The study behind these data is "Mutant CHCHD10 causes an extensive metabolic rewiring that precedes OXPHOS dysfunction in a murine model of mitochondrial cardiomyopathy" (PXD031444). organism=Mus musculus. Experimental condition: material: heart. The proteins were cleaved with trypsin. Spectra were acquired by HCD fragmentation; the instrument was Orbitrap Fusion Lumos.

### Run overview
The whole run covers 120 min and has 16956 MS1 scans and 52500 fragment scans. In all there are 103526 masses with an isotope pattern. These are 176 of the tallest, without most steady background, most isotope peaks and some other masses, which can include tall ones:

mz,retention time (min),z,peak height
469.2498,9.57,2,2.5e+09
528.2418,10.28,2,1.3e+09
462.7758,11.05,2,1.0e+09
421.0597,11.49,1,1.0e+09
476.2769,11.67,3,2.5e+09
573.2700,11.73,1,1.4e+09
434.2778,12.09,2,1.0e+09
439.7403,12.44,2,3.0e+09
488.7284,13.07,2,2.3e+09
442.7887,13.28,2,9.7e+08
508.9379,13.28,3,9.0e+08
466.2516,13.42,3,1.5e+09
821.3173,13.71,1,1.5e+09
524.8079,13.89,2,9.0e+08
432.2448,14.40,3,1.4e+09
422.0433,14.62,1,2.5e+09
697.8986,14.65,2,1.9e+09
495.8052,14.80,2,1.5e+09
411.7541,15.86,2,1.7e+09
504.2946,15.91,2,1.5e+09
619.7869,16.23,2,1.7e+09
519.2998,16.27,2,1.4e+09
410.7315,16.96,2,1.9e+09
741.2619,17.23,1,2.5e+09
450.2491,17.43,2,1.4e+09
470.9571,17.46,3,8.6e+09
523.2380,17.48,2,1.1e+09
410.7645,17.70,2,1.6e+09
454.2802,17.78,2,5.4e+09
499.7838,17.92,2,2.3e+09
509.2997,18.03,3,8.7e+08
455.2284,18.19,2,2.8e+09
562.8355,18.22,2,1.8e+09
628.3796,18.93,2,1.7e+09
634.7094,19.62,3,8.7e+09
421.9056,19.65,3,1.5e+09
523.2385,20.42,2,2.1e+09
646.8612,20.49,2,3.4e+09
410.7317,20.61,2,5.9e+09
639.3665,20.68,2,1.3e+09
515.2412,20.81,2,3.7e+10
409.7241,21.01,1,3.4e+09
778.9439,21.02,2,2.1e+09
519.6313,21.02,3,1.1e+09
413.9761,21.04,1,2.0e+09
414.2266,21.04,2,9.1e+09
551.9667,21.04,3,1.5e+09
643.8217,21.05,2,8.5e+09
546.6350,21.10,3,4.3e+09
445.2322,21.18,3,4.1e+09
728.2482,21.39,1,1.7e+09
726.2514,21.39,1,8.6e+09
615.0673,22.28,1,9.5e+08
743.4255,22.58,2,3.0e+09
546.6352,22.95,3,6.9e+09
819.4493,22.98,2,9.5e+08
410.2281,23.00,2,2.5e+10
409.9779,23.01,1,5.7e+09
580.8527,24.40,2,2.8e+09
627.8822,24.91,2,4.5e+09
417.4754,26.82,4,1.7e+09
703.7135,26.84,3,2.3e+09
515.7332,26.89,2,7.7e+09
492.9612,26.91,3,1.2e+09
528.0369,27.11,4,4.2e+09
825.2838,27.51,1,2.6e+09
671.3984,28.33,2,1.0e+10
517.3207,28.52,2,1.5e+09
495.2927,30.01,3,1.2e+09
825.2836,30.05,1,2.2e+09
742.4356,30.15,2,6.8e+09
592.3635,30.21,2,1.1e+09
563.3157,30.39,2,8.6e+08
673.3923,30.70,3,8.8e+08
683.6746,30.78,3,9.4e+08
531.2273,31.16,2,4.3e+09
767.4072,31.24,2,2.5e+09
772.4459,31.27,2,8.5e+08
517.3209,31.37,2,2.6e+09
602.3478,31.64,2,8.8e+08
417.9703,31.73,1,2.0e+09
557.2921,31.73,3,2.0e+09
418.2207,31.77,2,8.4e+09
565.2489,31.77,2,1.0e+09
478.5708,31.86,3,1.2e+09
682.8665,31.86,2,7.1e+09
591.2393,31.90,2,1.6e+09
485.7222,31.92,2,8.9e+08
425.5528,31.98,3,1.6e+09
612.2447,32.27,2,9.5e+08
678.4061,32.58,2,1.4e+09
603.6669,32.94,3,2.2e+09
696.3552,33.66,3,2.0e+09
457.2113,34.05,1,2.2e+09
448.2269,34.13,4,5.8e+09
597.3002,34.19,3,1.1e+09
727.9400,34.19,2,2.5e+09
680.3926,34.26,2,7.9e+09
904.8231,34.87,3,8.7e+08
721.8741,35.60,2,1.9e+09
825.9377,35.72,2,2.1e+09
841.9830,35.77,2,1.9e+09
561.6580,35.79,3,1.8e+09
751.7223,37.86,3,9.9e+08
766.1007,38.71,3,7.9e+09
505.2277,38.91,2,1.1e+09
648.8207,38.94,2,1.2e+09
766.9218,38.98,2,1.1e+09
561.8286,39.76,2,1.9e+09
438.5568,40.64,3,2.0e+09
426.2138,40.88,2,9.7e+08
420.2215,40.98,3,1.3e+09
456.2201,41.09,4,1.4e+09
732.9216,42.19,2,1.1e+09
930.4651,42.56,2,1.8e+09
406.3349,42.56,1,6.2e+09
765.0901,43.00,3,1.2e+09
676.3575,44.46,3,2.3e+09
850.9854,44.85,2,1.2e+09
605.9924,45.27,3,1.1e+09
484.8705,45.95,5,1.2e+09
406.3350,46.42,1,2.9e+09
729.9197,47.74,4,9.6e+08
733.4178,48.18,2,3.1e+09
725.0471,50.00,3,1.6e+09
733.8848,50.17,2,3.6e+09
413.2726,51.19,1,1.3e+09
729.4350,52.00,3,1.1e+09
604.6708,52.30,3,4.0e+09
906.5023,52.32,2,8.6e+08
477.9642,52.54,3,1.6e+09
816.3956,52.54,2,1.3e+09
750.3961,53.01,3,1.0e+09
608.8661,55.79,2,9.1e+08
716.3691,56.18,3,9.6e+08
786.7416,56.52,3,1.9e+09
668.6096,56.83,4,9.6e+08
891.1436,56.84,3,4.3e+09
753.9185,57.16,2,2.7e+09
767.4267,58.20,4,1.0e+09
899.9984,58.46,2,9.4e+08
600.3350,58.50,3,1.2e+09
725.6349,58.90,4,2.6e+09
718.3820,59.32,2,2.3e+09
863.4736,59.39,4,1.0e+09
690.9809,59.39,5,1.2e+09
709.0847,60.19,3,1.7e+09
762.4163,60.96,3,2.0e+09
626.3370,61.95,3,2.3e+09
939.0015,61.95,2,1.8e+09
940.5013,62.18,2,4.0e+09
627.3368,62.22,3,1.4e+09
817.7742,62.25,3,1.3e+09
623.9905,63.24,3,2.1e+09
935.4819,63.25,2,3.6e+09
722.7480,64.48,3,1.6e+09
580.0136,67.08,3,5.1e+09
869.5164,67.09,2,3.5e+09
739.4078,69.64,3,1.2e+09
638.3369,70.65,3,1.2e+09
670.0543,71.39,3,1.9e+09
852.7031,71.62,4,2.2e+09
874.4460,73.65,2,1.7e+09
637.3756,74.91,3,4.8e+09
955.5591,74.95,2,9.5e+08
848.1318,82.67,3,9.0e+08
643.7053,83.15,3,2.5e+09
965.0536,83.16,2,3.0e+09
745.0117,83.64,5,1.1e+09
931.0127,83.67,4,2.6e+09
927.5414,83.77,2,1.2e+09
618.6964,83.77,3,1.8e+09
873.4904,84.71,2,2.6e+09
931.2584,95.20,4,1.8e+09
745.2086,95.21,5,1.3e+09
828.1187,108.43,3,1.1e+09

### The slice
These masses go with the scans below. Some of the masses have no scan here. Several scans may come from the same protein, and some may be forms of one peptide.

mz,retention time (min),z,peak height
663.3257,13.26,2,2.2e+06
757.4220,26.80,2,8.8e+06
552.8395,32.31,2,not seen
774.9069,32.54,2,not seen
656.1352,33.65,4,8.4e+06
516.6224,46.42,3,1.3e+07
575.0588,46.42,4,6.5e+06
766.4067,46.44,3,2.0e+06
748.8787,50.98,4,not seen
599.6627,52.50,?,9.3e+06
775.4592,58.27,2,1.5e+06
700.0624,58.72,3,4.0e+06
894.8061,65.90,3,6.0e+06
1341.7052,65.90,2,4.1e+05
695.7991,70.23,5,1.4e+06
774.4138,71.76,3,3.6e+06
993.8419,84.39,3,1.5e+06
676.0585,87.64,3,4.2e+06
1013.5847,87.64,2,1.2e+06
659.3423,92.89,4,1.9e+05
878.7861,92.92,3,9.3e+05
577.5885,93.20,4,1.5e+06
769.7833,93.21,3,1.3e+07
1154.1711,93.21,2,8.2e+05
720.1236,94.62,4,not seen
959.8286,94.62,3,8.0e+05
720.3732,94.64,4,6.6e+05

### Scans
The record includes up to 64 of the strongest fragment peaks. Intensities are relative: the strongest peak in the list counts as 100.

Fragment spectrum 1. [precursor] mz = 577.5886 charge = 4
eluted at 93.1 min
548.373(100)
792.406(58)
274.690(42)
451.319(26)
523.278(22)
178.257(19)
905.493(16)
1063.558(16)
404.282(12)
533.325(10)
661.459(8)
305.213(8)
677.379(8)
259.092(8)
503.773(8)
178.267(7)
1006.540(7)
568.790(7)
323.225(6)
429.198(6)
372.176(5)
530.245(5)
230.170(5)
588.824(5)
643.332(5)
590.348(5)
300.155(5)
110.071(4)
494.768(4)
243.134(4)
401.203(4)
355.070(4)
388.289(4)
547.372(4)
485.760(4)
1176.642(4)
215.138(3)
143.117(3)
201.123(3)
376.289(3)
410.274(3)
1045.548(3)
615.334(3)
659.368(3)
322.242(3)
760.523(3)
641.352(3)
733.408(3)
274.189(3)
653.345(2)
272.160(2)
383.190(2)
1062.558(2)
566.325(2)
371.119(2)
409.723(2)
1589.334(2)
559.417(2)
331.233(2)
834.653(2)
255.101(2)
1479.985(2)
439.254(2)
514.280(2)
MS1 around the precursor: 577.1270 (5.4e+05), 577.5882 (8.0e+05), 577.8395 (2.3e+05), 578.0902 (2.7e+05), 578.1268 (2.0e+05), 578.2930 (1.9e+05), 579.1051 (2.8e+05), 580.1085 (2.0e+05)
Proposed sequence: [TMTpro]-VEGSDITGIEEIVIPK[TMTpro]
ID confidence: 99%
Ion assignments:
- IT internal, 215.14
- IE internal, 243.13
- EE internal, 259.09
- ITG internal, 272.16
- y2++, 274.69
- GIE internal, 300.16
- whole tag, 305.21
- y3++, 331.23
- IEE internal, 372.18
- a1, 376.29
- TGIE internal, 401.20
- b1, 404.28
- GIEE internal, 429.20
- y1, 451.32
- b2, 533.33
- y2, 548.37
- b3, 590.35
- b4-H2O, 659.37
- y3, 661.46
- b4, 677.38
- y4, 760.52
- b5, 792.41
- b6, 905.49
- b7, 1006.54
- b8-H2O, 1045.55
- b8, 1063.56
- b9, 1176.64

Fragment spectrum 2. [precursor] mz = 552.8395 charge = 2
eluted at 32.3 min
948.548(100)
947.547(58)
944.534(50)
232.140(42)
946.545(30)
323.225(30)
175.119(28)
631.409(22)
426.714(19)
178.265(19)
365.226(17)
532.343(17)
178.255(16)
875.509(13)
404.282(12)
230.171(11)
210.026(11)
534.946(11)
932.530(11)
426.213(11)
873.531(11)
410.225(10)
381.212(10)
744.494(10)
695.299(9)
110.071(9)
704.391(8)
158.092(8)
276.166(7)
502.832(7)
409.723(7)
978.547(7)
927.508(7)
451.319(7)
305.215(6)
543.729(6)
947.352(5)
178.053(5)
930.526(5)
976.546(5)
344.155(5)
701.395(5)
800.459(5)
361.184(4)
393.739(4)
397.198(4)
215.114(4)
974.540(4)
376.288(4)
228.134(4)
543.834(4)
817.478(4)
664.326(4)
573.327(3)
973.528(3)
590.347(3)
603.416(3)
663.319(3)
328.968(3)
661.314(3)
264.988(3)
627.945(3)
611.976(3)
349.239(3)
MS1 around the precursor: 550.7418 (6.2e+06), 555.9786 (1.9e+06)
Proposed sequence: [TMTpro]-VQVIEGR
ID confidence: 99%
Ion assignments:
- y1-NH3, 158.09
- y1, 175.12
- y2-NH3, 215.11
- y2, 232.14
- whole tag, 305.22
- y3-NH3, 344.16
- y3, 361.18
- a1, 376.29
- b1, 404.28
- b2, 532.34
- parent-H2O++, 543.83
- a3, 603.42
- b3, 631.41
- y6, 701.40
- b4, 744.49
- b5, 873.53

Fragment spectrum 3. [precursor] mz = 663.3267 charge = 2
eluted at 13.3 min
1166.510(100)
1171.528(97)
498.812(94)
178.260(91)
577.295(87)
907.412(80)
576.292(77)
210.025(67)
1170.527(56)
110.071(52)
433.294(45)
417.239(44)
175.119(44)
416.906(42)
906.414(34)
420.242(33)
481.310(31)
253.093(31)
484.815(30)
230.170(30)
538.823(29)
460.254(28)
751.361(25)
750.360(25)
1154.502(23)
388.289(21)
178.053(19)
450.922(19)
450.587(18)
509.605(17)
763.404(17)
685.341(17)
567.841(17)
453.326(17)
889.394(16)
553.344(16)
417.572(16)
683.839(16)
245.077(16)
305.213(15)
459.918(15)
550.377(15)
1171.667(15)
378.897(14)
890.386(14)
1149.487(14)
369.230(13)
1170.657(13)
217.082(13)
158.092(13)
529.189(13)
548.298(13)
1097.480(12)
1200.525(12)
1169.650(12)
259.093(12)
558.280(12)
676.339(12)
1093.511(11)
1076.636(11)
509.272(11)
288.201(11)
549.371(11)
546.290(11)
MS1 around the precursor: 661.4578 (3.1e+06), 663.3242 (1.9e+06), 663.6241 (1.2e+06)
Proposed sequence: [TMTpro]-DQSDQC[Carbamidomethyl]LR
ID confidence: 90%
Ion assignments:
- y1-NH3, 158.09
- y1, 175.12
- y2, 288.20
- whole tag, 305.21
- b1, 420.24
- b2, 548.30
- y4-H2O, 558.28
- y4, 576.29
- b4, 750.36
- y7, 906.41

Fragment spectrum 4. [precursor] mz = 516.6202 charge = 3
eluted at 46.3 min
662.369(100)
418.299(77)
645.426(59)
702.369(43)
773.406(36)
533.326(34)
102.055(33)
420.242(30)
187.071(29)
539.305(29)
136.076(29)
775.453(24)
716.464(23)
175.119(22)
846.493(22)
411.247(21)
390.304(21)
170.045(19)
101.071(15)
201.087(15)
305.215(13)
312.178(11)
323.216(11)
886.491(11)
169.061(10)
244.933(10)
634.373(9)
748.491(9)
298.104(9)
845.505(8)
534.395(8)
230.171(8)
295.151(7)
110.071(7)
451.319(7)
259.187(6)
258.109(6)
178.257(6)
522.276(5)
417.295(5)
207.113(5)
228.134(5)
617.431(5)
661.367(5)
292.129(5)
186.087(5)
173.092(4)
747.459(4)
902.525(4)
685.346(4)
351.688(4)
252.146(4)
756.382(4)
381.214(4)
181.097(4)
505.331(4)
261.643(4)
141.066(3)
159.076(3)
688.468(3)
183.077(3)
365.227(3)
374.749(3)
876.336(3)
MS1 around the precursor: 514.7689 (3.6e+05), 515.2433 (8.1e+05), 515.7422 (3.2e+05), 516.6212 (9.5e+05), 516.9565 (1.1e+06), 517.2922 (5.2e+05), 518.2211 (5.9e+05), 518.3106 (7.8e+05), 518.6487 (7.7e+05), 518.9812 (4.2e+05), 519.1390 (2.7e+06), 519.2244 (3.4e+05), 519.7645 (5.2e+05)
Proposed sequence: [TMTpro]-DLELAYQVHR
ID confidence: 99%
Ion assignments:
- Imm-Q, 101.07
- Imm-E, 102.06
- Imm-H, 110.07
- Imm-Y, 136.08
- y1, 175.12
- QV internal, 228.13
- y4-NH3++, 261.64
- YQ internal, 292.13
- y2-NH3, 295.15
- whole tag, 305.22
- y2, 312.18
- y5++, 351.69
- y3, 411.25
- b1, 420.24
- a2, 505.33
- y4-NH3, 522.28
- b2, 533.33
- y4, 539.31
- a3, 634.37
- b3, 662.37
- y5-NH3, 685.35
- y5, 702.37
- a4, 747.46
- y6-NH3, 756.38
- y6, 773.41
- b4, 775.45
- b5, 846.49
- y7, 886.49

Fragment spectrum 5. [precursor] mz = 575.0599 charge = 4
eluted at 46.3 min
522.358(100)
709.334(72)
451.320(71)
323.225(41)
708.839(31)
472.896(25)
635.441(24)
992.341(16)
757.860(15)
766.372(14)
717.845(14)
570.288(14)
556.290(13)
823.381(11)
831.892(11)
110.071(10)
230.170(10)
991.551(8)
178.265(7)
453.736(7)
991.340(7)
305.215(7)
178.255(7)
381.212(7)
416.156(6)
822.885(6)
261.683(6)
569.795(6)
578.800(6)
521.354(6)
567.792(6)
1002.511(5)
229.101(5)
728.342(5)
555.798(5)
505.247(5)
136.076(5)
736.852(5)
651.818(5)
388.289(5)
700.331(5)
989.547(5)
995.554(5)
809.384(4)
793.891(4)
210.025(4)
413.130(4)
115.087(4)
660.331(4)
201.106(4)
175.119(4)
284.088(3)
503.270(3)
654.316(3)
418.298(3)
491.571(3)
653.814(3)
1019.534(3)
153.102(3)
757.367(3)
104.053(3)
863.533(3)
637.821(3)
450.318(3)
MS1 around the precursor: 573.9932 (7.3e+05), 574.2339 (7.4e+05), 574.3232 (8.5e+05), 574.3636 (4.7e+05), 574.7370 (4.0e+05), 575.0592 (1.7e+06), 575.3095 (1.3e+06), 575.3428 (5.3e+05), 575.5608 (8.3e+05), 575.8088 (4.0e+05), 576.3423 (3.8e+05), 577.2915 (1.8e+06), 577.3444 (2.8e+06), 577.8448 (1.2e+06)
Proposed sequence: [TMTpro]-QGDEVSVHYDPMIAK[TMTpro]
ID confidence: 99%
Ion assignments:
- Imm-M, 104.05
- Imm-H, 110.07
- Imm-Y, 136.08
- PM-CO internal, 201.11
- PM internal, 229.10
- y2++, 261.68
- whole tag, 305.22
- HYD internal, 416.16
- y1, 451.32
- y2, 522.36
- b8-H2O++, 569.80
- b8-NH3++, 570.29
- b8++, 578.80
- y3, 635.44
- b9-NH3++, 651.82
- b9++, 660.33
- b10-H2O++, 708.84
- b10-NH3++, 709.33
- b10++, 717.85
- b11-H2O++, 757.37
- b11-NH3++, 757.86
- b11++, 766.37
- b12-H2O++, 822.89
- b12-NH3++, 823.38
- b12++, 831.89
- y5, 863.53
- b7-NH3, 1002.51
- b7, 1019.53

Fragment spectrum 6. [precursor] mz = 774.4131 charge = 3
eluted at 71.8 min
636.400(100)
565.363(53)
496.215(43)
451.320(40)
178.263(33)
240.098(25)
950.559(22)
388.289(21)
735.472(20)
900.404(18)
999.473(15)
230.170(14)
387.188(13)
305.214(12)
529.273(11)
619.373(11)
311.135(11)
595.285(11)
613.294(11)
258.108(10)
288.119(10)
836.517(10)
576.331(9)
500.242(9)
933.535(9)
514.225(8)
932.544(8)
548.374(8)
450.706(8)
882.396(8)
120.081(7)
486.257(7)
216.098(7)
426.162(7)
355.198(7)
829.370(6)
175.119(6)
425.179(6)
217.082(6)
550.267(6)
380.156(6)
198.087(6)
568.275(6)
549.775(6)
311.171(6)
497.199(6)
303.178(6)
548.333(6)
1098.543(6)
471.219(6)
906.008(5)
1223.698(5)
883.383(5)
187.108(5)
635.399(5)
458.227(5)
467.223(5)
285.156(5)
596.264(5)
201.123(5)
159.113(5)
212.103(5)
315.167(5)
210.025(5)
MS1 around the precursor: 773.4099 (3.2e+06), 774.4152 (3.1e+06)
Proposed sequence: EQANAVSEAVVSSVNTVANK[TMTpro]
ID confidence: 99%
Ion assignments:
- VS-CO internal, 159.11
- VS internal, 187.11
- NT-H2O internal, 198.09
- TV internal, 201.12
- NT internal, 216.10
- SE internal, 217.08
- b2-H2O, 240.10
- b2, 258.11
- NAV internal, 285.16
- SEA internal, 288.12
- whole tag, 305.21
- b3-H2O, 311.14
- VNT internal, 315.17
- AVSE internal, 387.19
- b4-H2O, 425.18
- b4-NH3, 426.16
- y1, 451.32
- b5-H2O, 496.22
- b5-NH3, 497.20
- b5, 514.23
- y2-NH3, 548.33
- y2, 565.36
- b6-H2O, 595.29
- b6-NH3, 596.26
- b6, 613.29
- y3-NH3, 619.37
- y3, 636.40
- y4, 735.47
- b8, 829.37
- y5, 836.52
- b9-H2O, 882.40
- b9-NH3, 883.38
- b9, 900.40
- y6-H2O, 932.54
- y6-NH3, 933.54
- y6, 950.56
- b10, 999.47
- b11, 1098.54
- y9, 1223.70

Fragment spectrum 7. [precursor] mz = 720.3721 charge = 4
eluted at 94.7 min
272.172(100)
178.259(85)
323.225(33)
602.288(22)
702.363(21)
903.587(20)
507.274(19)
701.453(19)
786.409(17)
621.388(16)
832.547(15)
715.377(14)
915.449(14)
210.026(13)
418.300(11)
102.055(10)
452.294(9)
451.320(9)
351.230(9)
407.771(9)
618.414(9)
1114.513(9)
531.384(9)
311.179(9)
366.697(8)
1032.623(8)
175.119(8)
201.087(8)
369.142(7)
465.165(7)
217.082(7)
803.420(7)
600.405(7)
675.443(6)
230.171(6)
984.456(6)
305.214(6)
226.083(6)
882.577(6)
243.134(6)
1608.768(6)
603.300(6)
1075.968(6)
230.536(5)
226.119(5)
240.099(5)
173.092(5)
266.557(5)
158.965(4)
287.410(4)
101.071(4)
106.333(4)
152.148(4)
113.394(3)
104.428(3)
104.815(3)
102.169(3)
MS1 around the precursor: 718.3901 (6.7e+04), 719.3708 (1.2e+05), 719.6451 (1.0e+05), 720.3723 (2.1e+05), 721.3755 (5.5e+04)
Proposed sequence: [TMTpro]-LLSTLAEESSEQQELEALSQDPR with an M+1 precursor
ID confidence: 95%
Ion assignments:
- Imm-Q, 101.07
- Imm-E, 102.06
- y1, 175.12
- y2, 272.17
- whole tag, 305.21
- b1, 418.30
- b2, 531.38
- b3-H2O, 600.41
- y5, 602.29
- b3, 618.41
- b4-H2O, 701.45
- y6, 715.38
- y7, 786.41
- b5, 832.55
- b6, 903.59
- y8, 915.45
- b7, 1032.62

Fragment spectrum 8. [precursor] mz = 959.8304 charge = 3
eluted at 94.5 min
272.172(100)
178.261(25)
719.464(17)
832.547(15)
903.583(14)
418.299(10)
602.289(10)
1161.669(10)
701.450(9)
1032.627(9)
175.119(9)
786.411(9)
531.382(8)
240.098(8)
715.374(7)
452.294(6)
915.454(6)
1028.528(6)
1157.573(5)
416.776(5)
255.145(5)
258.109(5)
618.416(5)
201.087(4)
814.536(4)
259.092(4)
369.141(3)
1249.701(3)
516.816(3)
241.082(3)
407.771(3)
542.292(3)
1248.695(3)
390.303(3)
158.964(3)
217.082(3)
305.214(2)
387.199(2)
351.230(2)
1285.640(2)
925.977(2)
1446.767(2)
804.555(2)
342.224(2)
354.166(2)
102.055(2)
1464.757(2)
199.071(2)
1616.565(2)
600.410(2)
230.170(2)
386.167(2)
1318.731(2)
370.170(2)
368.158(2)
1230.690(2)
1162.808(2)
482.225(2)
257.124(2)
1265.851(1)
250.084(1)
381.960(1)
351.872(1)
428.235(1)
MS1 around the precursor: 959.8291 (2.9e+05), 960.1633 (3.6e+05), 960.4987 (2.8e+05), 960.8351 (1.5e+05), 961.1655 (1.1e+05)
Proposed sequence: [TMTpro]-LLSTLAEESSEQQELEALSQDPR
ID confidence: 99%
Ion assignments:
- Imm-E, 102.06
- y1, 175.12
- ES-H2O internal, 199.07
- AE internal, 201.09
- ES internal, 217.08
- EQ-H2O internal, 240.10
- EE-H2O internal, 241.08
- y2-NH3, 255.15
- QQ internal, 257.12
- EQ internal, 258.11
- EE internal, 259.09
- y2, 272.17
- whole tag, 305.21
- EQQ-H2O internal, 368.16
- y3-NH3, 370.17
- EQQ internal, 386.17
- y3, 387.20
- a1, 390.30
- b1, 418.30
- b2, 531.38
- b3-H2O, 600.41
- y5, 602.29
- b3, 618.42
- b4-H2O, 701.45
- y6, 715.37
- b4, 719.46
- y7, 786.41
- a5, 804.56
- b5-H2O, 814.54
- b5, 832.55
- b6, 903.58
- y8, 915.45
- b7, 1032.63
- y10, 1157.57
- b8, 1161.67
- b9-H2O, 1230.69
- b9, 1248.70
- b9 isotope, 1249.70
- y11, 1285.64
- b11-H2O, 1446.77

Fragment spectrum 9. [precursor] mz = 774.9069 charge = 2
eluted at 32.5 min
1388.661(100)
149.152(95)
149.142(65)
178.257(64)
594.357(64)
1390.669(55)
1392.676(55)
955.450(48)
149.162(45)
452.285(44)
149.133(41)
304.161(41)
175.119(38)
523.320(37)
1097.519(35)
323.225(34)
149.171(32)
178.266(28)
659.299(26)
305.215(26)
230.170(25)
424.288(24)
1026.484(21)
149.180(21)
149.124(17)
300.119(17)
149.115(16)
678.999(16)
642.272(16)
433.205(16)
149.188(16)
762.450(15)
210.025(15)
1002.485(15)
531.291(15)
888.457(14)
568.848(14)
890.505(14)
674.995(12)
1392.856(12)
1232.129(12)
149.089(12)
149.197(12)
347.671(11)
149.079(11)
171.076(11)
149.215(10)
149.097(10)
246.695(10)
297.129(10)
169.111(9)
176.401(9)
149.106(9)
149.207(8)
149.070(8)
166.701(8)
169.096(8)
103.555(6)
Proposed sequence: [TMTpro]-FAAPAQPEEER
ID confidence: 99%
Ion assignments:
- y1, 175.12
- y2, 304.16
- whole tag, 305.22
- a1, 424.29
- y3, 433.21
- b1, 452.29
- b2, 523.32
- b3, 594.36
- y5-NH3, 642.27
- y5, 659.30
- b5, 762.45
- b6, 890.51
- y8, 955.45
- y9, 1026.48
- y10, 1097.52

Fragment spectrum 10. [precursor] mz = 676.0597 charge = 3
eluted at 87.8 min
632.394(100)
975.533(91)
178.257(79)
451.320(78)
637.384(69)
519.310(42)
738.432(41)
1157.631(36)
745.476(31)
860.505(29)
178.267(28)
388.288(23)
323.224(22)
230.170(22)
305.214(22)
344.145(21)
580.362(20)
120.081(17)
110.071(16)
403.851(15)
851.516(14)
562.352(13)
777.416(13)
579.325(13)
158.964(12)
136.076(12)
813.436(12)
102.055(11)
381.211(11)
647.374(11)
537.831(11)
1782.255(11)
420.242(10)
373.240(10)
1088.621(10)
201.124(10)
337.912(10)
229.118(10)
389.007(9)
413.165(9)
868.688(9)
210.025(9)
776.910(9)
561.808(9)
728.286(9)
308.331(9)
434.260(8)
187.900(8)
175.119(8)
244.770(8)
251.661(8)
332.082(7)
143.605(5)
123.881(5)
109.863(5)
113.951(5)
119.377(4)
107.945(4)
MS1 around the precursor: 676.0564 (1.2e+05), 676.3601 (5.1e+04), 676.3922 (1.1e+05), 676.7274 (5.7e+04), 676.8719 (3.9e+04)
Proposed sequence: [TMTpro]-DVILDDLSLTGEK[TMTpro]
ID confidence: 99%
Ion assignments:
- Imm-E, 102.06
- LS internal, 201.12
- LD internal, 229.12
- whole tag, 305.21
- LDD internal, 344.15
- b1, 420.24
- y1, 451.32
- b2, 519.31
- y2-H2O, 562.35
- y2, 580.36
- b3, 632.39
- y3, 637.38
- y4, 738.43
- b4, 745.48
- y5, 851.52
- b5, 860.51
- b6, 975.53
- b7, 1088.62
- b8-H2O, 1157.63

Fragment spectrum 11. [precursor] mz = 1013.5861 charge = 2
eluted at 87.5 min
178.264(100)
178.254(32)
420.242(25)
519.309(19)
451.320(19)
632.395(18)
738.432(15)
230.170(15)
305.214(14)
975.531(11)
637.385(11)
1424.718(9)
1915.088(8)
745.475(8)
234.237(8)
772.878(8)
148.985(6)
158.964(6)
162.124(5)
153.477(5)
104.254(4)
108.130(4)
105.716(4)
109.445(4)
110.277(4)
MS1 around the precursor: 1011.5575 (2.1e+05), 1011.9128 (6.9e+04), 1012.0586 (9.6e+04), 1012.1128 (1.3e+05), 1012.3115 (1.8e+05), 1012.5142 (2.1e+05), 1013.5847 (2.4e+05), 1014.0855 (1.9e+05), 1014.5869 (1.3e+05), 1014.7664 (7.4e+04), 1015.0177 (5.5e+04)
Same neutral mass as scan 10, at another charge and at about the same time. Shared peaks include that scan's b1, b2, b3, b4, b6, y1, y3 and y4.
Proposed sequence: [TMTpro]-DVILDDLSLTGEK[TMTpro]
ID confidence: 99%
Ion assignments:
- whole tag, 305.21
- b1, 420.24
- y1, 451.32
- b2, 519.31
- b3, 632.40
- y3, 637.39
- y4, 738.43
- b4, 745.48
- b6, 975.53

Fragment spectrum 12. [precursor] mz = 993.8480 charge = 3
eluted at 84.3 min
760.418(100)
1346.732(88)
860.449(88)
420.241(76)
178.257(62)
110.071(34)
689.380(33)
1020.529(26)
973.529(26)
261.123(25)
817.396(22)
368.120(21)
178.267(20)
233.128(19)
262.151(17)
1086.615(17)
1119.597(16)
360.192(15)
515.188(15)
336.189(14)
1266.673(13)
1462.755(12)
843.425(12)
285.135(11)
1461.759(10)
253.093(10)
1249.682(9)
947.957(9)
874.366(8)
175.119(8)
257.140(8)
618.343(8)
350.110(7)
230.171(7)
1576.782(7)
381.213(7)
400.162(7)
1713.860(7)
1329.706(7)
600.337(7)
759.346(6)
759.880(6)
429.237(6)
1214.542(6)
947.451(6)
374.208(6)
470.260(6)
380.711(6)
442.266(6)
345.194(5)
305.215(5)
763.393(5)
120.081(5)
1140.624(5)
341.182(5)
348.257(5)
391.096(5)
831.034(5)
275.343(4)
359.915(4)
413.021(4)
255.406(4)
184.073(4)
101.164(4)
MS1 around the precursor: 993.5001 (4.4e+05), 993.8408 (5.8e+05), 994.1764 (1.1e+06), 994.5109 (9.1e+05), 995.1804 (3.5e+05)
Proposed sequence: [TMTpro]-DPTAAPYVFHDDPYLIPTSALESR
ID confidence: 90%
Ion assignments:
- Imm-H, 110.07
- Imm-F, 120.08
- y1, 175.12
- PY-CO internal, 233.13
- HD internal, 253.09
- FH-CO internal, 257.14
- PY internal, 261.12
- y2, 262.15
- FH internal, 285.14
- whole tag, 305.22
- PTAA internal, 341.18
- PYV internal, 360.19
- HDD internal, 368.12
- PYL internal, 374.21
- FHD internal, 400.16
- b1, 420.24
- PTSAL internal, 470.26
- FHDD internal, 515.19
- b3-H2O, 600.34
- b3, 618.34
- b4, 689.38
- PYVFHD internal, 759.35
- b11++, 759.88
- b5, 760.42
- y7, 763.39
- b12++, 817.40
- y8-NH3, 843.43
- y8, 860.45
- b14++, 947.45
- b14++ isotope, 947.96
- y9, 973.53
- b7, 1020.53
- y10, 1086.62
- b8, 1119.60
- y11, 1249.68
- b9, 1266.67
- y12-NH3, 1329.71
- y12, 1346.73
- y13, 1461.76
- y13 isotope, 1462.76
- y14, 1576.78
- y15, 1713.86

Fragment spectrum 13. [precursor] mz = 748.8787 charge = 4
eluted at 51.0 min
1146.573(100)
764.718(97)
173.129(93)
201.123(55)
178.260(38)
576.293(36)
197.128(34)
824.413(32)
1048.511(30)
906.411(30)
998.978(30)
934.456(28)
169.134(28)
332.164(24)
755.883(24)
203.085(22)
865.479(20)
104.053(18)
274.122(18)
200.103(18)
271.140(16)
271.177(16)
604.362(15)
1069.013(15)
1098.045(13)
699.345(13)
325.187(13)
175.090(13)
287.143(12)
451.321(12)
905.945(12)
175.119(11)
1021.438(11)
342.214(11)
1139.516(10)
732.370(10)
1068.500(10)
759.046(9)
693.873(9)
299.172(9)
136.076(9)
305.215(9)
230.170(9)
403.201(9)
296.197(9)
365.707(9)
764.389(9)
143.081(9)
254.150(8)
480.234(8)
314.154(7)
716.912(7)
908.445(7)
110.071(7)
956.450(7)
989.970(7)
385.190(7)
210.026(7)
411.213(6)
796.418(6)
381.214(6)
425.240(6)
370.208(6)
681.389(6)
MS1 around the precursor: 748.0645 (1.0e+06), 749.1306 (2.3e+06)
Against scan 3, the neutral mass is about 1666.85 Da heavier. Recurring here: that scan's y1, y4 and y7.
Proposed sequence: SIMAAAGVPVVEGYHGK[TMTpro]DQSDQC[Carbamidomethyl]LR
ID confidence: 99%
Ion assignments:
- Imm-M, 104.05
- Imm-H, 110.07
- Imm-Y, 136.08
- AA internal, 143.08
- VP-CO internal, 169.13
- a2, 173.13
- MA-CO internal, 175.09
- y1, 175.12
- VP internal, 197.13
- AAG internal, 200.10
- b2, 201.12
- MA internal, 203.09
- GVP internal, 254.15
- AAAG internal, 271.14
- y2-NH3, 271.18
- C[Carbamidomethyl]L internal, 274.12
- VPV internal, 296.20
- AAGV internal, 299.17
- whole tag, 305.22
- b3-H2O, 314.15
- AGVP internal, 325.19
- b3, 332.16
- b4-H2O, 385.19
- b4, 403.20
- PVVE internal, 425.24
- y4, 576.29
- y15+++, 699.35
- y16+++, 732.37
- y10++, 755.88
- y17+++, 764.72
- y11++, 824.41
- y12++, 905.95
- y7, 906.41
- y13++, 934.46
- y14-H2O++, 989.97
- y14++, 998.98
- y8, 1021.44
- y15++, 1048.51
- y16++, 1098.05
- y17++, 1146.57

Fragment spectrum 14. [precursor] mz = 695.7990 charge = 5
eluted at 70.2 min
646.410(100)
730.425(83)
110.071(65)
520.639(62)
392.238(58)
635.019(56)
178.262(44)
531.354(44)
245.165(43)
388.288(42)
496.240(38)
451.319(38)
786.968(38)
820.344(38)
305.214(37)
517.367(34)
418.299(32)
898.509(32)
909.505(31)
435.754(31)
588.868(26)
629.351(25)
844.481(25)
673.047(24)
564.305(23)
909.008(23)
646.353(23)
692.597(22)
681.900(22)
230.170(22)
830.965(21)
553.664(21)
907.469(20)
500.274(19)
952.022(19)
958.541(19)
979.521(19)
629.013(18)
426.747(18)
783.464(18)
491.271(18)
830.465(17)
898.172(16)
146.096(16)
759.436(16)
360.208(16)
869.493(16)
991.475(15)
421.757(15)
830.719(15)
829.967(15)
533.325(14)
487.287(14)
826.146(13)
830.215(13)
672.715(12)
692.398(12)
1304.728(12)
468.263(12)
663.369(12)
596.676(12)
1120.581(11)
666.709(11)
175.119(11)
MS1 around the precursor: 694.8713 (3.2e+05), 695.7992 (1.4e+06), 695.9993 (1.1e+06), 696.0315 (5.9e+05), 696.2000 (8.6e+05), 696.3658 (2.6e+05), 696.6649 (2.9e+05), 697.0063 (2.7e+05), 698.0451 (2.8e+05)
Proposed sequence: [TMTpro]-LVEHSEQK[TMTpro]VEDLPADDILRVEK[TMTpro]
ID confidence: 99%
Ion assignments:
- Imm-H, 110.07
- whole tag, 305.21
- b4++, 392.24
- b1, 418.30
- b5-H2O++, 426.75
- b5++, 435.75
- y1, 451.32
- y10+++, 487.29
- b6-H2O++, 491.27
- b6++, 500.27
- b2, 517.37
- b8+++, 520.64
- y6++, 531.35
- b9+++, 553.66
- b7++, 564.31
- y7++, 588.87
- b10+++, 596.68
- b11+++, 635.02
- b3, 646.41
- b12+++, 672.72
- b12+++ isotope, 673.05
- y9++, 681.90
- parent-NH3^5, 692.40
- parent-NH3^5 isotope, 692.60
- y10++, 730.43
- b4, 783.46
- y11++, 786.97
- y16+++, 826.15
- y12++, 844.48
- parent++++, 869.49
- y18+++, 898.17
- y18+++ isotope, 898.51
- y13++, 909.01
- y13++ isotope, 909.51
- b11++, 952.02
- y14++, 958.54

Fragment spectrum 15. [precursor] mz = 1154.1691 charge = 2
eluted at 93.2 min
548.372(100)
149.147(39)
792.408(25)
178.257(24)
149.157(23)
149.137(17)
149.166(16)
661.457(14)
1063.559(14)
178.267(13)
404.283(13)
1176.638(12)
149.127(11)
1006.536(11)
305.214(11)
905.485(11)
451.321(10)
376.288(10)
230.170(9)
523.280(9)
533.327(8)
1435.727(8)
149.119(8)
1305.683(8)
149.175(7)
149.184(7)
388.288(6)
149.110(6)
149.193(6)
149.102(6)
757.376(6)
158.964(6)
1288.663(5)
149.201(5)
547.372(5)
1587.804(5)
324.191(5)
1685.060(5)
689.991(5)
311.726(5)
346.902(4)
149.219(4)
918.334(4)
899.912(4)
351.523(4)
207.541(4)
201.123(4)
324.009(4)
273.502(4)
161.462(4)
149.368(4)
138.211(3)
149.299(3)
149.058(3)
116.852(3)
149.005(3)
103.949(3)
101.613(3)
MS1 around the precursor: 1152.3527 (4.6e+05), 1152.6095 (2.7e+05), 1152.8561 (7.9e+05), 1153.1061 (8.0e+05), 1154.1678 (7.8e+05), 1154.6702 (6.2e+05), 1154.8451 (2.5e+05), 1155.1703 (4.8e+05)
Same neutral mass as scan 1, at another charge and at about the same time. The peaks in common include scan 1's b5, b6, b7, b8, b9, y1, y2 and y3.
Proposed sequence: [TMTpro]-VEGSDITGIEEIVIPK[TMTpro]
ID confidence: 99%
Ion assignments:
- whole tag, 305.21
- a1, 376.29
- b1, 404.28
- y1, 451.32
- b2, 533.33
- y2, 548.37
- y3, 661.46
- b5, 792.41
- b6, 905.49
- b7, 1006.54
- b8, 1063.56
- b9, 1176.64
- b10, 1305.68

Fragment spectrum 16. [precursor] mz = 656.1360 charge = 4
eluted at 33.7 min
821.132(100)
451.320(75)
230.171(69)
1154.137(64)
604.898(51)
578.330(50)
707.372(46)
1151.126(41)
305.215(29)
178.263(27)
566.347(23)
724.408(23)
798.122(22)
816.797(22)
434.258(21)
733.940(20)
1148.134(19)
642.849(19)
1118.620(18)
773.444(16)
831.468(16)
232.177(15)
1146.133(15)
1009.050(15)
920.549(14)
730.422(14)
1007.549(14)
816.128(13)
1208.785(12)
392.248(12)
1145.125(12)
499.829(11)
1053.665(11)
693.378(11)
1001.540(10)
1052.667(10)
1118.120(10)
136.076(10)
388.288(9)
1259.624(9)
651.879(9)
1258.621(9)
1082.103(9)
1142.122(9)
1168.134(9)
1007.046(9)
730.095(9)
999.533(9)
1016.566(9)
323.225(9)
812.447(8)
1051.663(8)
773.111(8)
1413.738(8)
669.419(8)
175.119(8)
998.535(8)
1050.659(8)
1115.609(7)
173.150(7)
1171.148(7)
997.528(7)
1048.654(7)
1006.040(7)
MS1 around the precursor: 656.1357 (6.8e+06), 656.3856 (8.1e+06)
Proposed sequence: [TMTpro]-ESSK[TMTpro]DEEPLK[TMTpro]DK[TMTpro]
ID confidence: 99%
Ion assignments:
- whole tag, 305.22
- b1, 434.26
- y1, 451.32
- y3++, 499.83
- y2, 566.35
- b5++, 578.33
- y5++, 604.90
- b6++, 642.85
- parent-NH3++++, 651.88
- y6++, 669.42
- b7++, 707.37
- b11+++, 724.41
- y11+++, 730.10
- y7++, 733.94
- b9++, 812.45
- y5, 1208.79
- b7, 1413.74

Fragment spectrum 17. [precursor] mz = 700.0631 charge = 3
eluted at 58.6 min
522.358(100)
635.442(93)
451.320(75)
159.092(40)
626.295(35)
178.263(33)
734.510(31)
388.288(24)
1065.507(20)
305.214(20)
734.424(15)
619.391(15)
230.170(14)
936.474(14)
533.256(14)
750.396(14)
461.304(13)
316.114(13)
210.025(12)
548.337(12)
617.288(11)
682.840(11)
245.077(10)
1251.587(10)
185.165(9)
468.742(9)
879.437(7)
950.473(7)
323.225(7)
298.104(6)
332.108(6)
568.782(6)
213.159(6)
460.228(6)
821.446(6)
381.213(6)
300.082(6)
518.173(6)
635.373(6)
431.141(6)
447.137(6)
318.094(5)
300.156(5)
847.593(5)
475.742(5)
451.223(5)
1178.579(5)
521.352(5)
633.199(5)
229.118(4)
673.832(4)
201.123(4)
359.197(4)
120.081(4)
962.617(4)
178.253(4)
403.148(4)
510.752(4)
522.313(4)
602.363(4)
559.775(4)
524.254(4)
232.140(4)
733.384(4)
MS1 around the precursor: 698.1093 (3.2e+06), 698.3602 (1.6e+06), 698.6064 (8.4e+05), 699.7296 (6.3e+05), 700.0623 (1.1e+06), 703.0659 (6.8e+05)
Proposed sequence: WK[TMTpro]DSDEADLVLAK[TMTpro]
ID confidence: 99%
Ion assignments:
- Imm-W, 159.09
- LV-CO internal, 185.17
- DL-CO internal, 201.12
- LV internal, 213.16
- DL internal, 229.12
- DE internal, 245.08
- DEA-H2O internal, 298.10
- DSD-H2O internal, 300.08
- ADL internal, 300.16
- whole tag, 305.21
- DEA internal, 316.11
- DSD internal, 318.09
- SDE internal, 332.11
- b3-NH3++, 359.20
- SDEA internal, 403.15
- DEAD internal, 431.14
- DSDE internal, 447.14
- y1, 451.32
- b5-NH3++, 460.23
- b5++, 468.74
- y2, 522.36
- b6-H2O++, 524.25
- b6++, 533.26
- K[TMTpro]D internal, 548.34
- b7-H2O++, 559.78
- b7++, 568.78
- b2-NH3, 602.36
- b8-H2O++, 617.29
- b2, 619.39
- b8++, 626.30
- K[TMTpro]DS internal, 635.37
- y3, 635.44
- b9-H2O++, 673.83
- b9++, 682.84
- b3, 734.42
- y4, 734.51
- K[TMTpro]DSD internal, 750.40
- b4, 821.45
- y5, 847.59
- b5, 936.47
- y6, 962.62
- b6, 1065.51
- b8, 1251.59

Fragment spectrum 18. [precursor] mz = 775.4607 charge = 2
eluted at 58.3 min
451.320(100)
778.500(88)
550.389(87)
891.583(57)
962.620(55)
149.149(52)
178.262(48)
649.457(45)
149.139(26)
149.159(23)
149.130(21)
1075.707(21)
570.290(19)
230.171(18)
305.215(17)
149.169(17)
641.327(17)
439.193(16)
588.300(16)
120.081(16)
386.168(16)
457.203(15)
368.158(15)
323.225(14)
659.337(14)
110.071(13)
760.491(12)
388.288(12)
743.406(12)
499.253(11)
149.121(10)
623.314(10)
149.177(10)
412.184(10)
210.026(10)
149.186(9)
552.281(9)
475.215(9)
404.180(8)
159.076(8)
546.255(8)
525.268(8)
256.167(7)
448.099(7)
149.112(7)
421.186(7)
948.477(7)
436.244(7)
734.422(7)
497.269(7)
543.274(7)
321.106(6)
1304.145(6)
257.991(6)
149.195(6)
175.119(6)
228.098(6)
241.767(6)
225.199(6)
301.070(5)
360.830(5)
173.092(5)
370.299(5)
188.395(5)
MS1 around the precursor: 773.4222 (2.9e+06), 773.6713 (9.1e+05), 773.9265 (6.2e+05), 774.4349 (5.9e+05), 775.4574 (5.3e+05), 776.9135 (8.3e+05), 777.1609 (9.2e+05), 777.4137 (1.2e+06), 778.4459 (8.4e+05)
Proposed sequence: ASGSTALAIEVVK[TMTpro]
ID confidence: 98%
Ion assignments:
- b2, 159.08
- TA internal, 173.09
- ALA internal, 256.17
- whole tag, 305.22
- b5-H2O, 386.17
- b5, 404.18
- y1, 451.32
- b6-H2O, 457.20
- b6, 475.22
- y2, 550.39
- b7-H2O, 570.29
- b7, 588.30
- b8-H2O, 641.33
- y3, 649.46
- b8, 659.34
- y4-H2O, 760.49
- y4, 778.50
- y5, 891.58
- y6, 962.62
- y7, 1075.71

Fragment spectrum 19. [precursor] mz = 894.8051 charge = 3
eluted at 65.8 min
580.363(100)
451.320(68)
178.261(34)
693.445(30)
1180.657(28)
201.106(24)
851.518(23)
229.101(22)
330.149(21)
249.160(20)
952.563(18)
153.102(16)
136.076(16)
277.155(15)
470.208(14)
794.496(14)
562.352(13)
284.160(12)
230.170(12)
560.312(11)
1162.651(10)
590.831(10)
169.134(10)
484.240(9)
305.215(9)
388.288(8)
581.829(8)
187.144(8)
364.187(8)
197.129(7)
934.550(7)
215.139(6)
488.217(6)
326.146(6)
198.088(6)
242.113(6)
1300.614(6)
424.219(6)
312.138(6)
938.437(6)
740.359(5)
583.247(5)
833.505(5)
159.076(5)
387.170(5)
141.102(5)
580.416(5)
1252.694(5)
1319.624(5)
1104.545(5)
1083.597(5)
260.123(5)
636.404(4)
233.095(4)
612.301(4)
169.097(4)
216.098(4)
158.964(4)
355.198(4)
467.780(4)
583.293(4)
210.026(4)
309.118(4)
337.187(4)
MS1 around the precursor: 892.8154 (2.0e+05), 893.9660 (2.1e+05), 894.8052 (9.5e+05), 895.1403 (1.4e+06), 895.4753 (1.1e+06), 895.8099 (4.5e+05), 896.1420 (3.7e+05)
Proposed sequence: YLSPVSAEGAQGGTIAPMTGTIEK[TMTpro]
ID confidence: 90%
Ion assignments:
- Imm-Y, 136.08
- AP-CO internal, 141.10
- SA internal, 159.08
- AP internal, 169.10
- PV-CO internal, 169.13
- TI-CO internal, 187.14
- PV internal, 197.13
- GGT-H2O internal, 198.09
- PM-CO internal, 201.11
- TI internal, 215.14
- GGT internal, 216.10
- PM internal, 229.10
- MT internal, 233.10
- TGT-H2O internal, 242.11
- a2, 249.16
- TGT internal, 260.12
- b2, 277.16
- SPV internal, 284.16
- whole tag, 305.22
- PMT-H2O internal, 312.14
- PMT internal, 330.15
- PVSA internal, 355.20
- b3, 364.19
- PMTG internal, 387.17
- y1, 451.32
- y6-H2O++, 467.78
- PVSAE internal, 484.24
- PMTGT internal, 488.22
- b5, 560.31
- y2-H2O, 562.35
- y2, 580.36
- y8-H2O++, 581.83
- y8++, 590.83
- y3, 693.45
- y4, 794.50
- y5-H2O, 833.51
- y5, 851.52
- y6-H2O, 934.55
- y6, 952.56
- y7, 1083.60
- y8-H2O, 1162.65
- y8, 1180.66
- b14-H2O, 1300.61

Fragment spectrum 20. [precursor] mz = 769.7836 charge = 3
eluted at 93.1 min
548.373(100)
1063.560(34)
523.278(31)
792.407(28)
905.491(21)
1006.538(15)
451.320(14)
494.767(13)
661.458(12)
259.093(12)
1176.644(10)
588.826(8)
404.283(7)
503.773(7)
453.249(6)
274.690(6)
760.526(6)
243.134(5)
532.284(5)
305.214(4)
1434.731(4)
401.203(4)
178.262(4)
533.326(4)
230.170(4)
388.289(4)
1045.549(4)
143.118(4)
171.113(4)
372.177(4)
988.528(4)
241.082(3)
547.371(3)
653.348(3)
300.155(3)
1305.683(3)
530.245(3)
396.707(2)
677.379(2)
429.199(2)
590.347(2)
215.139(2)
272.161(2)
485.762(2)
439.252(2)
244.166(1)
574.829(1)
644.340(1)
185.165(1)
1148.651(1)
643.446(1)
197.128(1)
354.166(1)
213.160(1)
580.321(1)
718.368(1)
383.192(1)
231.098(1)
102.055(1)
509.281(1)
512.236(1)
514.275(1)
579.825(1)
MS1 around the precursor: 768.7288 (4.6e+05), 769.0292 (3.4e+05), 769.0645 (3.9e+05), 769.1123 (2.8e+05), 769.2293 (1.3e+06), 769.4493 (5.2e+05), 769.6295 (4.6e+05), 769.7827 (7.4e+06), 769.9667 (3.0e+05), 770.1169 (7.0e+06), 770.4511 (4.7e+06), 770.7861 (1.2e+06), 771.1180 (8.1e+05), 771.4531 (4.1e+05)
The same neutral mass as scan 1, at another charge and at about the same time. Recurring here: scan 1's b7, b8, b9, y1, y2, y2++, y3 and y4.
Proposed sequence: [TMTpro]-VEGSDITGIEEIVIPK[TMTpro]
ID confidence: 99%
Ion assignments:
- Imm-E, 102.06
- GI-CO internal, 143.12
- GI internal, 171.11
- IV-CO internal, 185.17
- IT-H2O internal, 197.13
- IV internal, 213.16
- IT internal, 215.14
- EE-CO internal, 231.10
- EE-H2O internal, 241.08
- IE internal, 243.13
- EE internal, 259.09
- ITG internal, 272.16
- y2++, 274.69
- GIE internal, 300.16
- whole tag, 305.21
- IEE-H2O internal, 354.17
- IEE internal, 372.18
- TGIE internal, 401.20
- b1, 404.28
- GIEE internal, 429.20
- y1, 451.32
- b2, 533.33
- y2, 548.37
- b3, 590.35
- y3-H2O, 643.45
- y3, 661.46
- b4, 677.38
- y4, 760.53
- b5, 792.41
- b6, 905.49
- b7-H2O, 988.53
- b7, 1006.54
- b8-H2O, 1045.55
- b8, 1063.56
- a9, 1148.65
- b9, 1176.64
- b10, 1305.68
- b11, 1434.73

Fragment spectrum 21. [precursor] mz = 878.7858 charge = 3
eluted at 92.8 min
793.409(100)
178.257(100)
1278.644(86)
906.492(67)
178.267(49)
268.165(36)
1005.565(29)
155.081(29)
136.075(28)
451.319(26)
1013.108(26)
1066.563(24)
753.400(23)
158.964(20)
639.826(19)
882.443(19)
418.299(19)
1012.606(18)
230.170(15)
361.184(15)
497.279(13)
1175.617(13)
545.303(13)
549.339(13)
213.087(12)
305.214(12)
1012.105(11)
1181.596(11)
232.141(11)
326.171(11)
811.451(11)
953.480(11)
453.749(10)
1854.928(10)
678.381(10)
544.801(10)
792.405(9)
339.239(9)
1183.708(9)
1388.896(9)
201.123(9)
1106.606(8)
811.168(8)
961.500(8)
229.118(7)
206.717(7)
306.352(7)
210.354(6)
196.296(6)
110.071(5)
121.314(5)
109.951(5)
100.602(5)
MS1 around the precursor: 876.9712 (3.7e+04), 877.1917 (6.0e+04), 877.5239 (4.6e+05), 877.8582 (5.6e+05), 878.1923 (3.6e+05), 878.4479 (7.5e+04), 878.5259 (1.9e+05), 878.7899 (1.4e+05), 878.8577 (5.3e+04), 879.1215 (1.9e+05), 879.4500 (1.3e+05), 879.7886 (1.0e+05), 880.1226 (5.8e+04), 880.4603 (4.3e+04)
Proposed sequence: [TMTpro]-IMEDLVTSYPDLAEAHALEGR
ID confidence: 99%
Ion assignments:
- Imm-H, 110.07
- Imm-Y, 136.08
- VT internal, 201.12
- PD internal, 213.09
- DL internal, 229.12
- y2, 232.14
- whole tag, 305.21
- PDL internal, 326.17
- y3, 361.18
- b1, 418.30
- y5, 545.30
- b2, 549.34
- y12++, 639.83
- b3, 678.38
- y7, 753.40
- b4, 793.41
- y8, 882.44
- b5, 906.49
- y9, 953.48
- b6, 1005.57
- y10, 1066.56
- b7, 1106.61
- y11, 1181.60
- y12, 1278.64

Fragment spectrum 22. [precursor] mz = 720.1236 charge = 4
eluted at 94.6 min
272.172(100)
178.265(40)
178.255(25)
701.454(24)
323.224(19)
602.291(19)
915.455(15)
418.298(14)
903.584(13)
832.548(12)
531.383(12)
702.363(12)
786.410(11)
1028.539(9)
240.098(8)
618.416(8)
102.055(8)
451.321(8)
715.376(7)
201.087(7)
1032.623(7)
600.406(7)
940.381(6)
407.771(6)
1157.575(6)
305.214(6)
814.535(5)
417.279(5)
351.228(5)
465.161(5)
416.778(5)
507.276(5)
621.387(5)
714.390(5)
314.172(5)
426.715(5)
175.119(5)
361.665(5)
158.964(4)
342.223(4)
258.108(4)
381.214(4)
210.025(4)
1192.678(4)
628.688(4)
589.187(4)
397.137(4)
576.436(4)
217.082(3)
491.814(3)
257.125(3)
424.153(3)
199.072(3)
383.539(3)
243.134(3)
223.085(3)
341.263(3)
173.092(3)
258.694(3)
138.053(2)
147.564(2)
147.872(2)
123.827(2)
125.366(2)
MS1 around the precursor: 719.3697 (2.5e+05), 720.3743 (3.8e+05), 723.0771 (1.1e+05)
Same neutral mass as scan 8, in a different charge state and at about the same time. Shared peaks include that scan's b7, y1, y2, y5, y6, y7, y8 and y10.
Proposed sequence: [TMTpro]-LLSTLAEESSEQQELEALSQDPR
ID confidence: 99%
Ion assignments:
- Imm-E, 102.06
- AE-CO internal, 173.09
- y1, 175.12
- ES-H2O internal, 199.07
- AE internal, 201.09
- ES internal, 217.08
- EQ-H2O internal, 240.10
- EL internal, 243.13
- QQ internal, 257.13
- EQ internal, 258.11
- y2, 272.17
- whole tag, 305.21
- LAE internal, 314.17
- b1, 418.30
- b2, 531.38
- b3-H2O, 600.41
- y5, 602.29
- b3, 618.42
- b4-H2O, 701.45
- y6, 715.38
- y7, 786.41
- b5-H2O, 814.54
- b5, 832.55
- b6, 903.58
- y8, 915.46
- y9, 1028.54
- b7, 1032.62
- y10, 1157.58

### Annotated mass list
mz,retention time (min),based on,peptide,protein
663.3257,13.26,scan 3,[TMTpro]-DQSDQC[Carbamidomethyl]LR,Mccc1
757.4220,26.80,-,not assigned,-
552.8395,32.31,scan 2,[TMTpro]-VQVIEGR,Dysf
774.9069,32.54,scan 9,[TMTpro]-FAAPAQPEEER,Map2
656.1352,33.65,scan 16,[TMTpro]-ESSK[TMTpro]DEEPLK[TMTpro]DK[TMTpro],Map2
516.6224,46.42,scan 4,[TMTpro]-DLELAYQVHR,Ptcd3
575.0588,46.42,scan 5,[TMTpro]-QGDEVSVHYDPMIAK[TMTpro],Mccc1
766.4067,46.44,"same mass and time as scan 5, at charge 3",[TMTpro]-QGDEVSVHYDPMIAK[TMTpro],Mccc1
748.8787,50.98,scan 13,SIMAAAGVPVVEGYHGK[TMTpro]DQSDQC[Carbamidomethyl]LR,Mccc1
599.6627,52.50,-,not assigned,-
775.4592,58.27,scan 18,ASGSTALAIEVVK[TMTpro],Ptcd3
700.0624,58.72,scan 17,WK[TMTpro]DSDEADLVLAK[TMTpro],Cbx3
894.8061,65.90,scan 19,YLSPVSAEGAQGGTIAPMTGTIEK[TMTpro],Mccc1
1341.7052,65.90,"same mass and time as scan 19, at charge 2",YLSPVSAEGAQGGTIAPMTGTIEK[TMTpro],Mccc1
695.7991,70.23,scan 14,[TMTpro]-LVEHSEQK[TMTpro]VEDLPADDILRVEK[TMTpro],Dysf
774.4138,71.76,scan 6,EQANAVSEAVVSSVNTVANK[TMTpro],Sncg
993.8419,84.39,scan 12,[TMTpro]-DPTAAPYVFHDDPYLIPTSALESR,Ptcd3
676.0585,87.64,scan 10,[TMTpro]-DVILDDLSLTGEK[TMTpro],Dysf
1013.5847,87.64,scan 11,[TMTpro]-DVILDDLSLTGEK[TMTpro],Dysf
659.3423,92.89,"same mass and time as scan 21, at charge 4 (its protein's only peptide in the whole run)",[TMTpro]-IMEDLVTSYPDLAEAHALEGR,Skic3 (rests on one peptide)
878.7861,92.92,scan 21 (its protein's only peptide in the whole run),[TMTpro]-IMEDLVTSYPDLAEAHALEGR,Skic3 (rests on one peptide)
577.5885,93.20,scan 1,[TMTpro]-VEGSDITGIEEIVIPK[TMTpro],Ptcd3
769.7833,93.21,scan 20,[TMTpro]-VEGSDITGIEEIVIPK[TMTpro],Ptcd3
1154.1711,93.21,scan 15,[TMTpro]-VEGSDITGIEEIVIPK[TMTpro],Ptcd3
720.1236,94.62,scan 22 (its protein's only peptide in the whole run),[TMTpro]-LLSTLAEESSEQQELEALSQDPR,Nos3 (rests on one peptide)
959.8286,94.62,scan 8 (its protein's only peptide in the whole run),[TMTpro]-LLSTLAEESSEQQELEALSQDPR,Nos3 (rests on one peptide)
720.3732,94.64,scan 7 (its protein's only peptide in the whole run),[TMTpro]-LLSTLAEESSEQQELEALSQDPR with an M+1 precursor,Nos3 (rests on one peptide)

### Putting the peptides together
- Scans 1, 4, 12, 15, 18 and 20: 4 peptides of Small ribosomal subunit protein mS39 (Ptcd3, Q14C51). These scans cover residues 47-62, 82-105, 428-437 and 620-632 of its 685 residues.
- Scans 2, 10, 11 and 14: 3 peptides of Dysferlin (Dysf, Q9ESD7). These scans cover residues 226-232, 566-587 and 1832-1844 of its 2090 residues.
- Scans 3, 5, 13 and 19: 4 peptides of Methylcrotonoyl-CoA carboxylase subunit alpha, mitochondrial (Mccc1, Q99MR8). These scans cover residues 164-188, 418-432 and 632-655 of its 717 residues.
- Scans 9 and 16: 2 peptides of Microtubule-associated protein 2 (Map2, P20357). These scans cover residues 363-374 and 1317-1327 of its 1828 residues.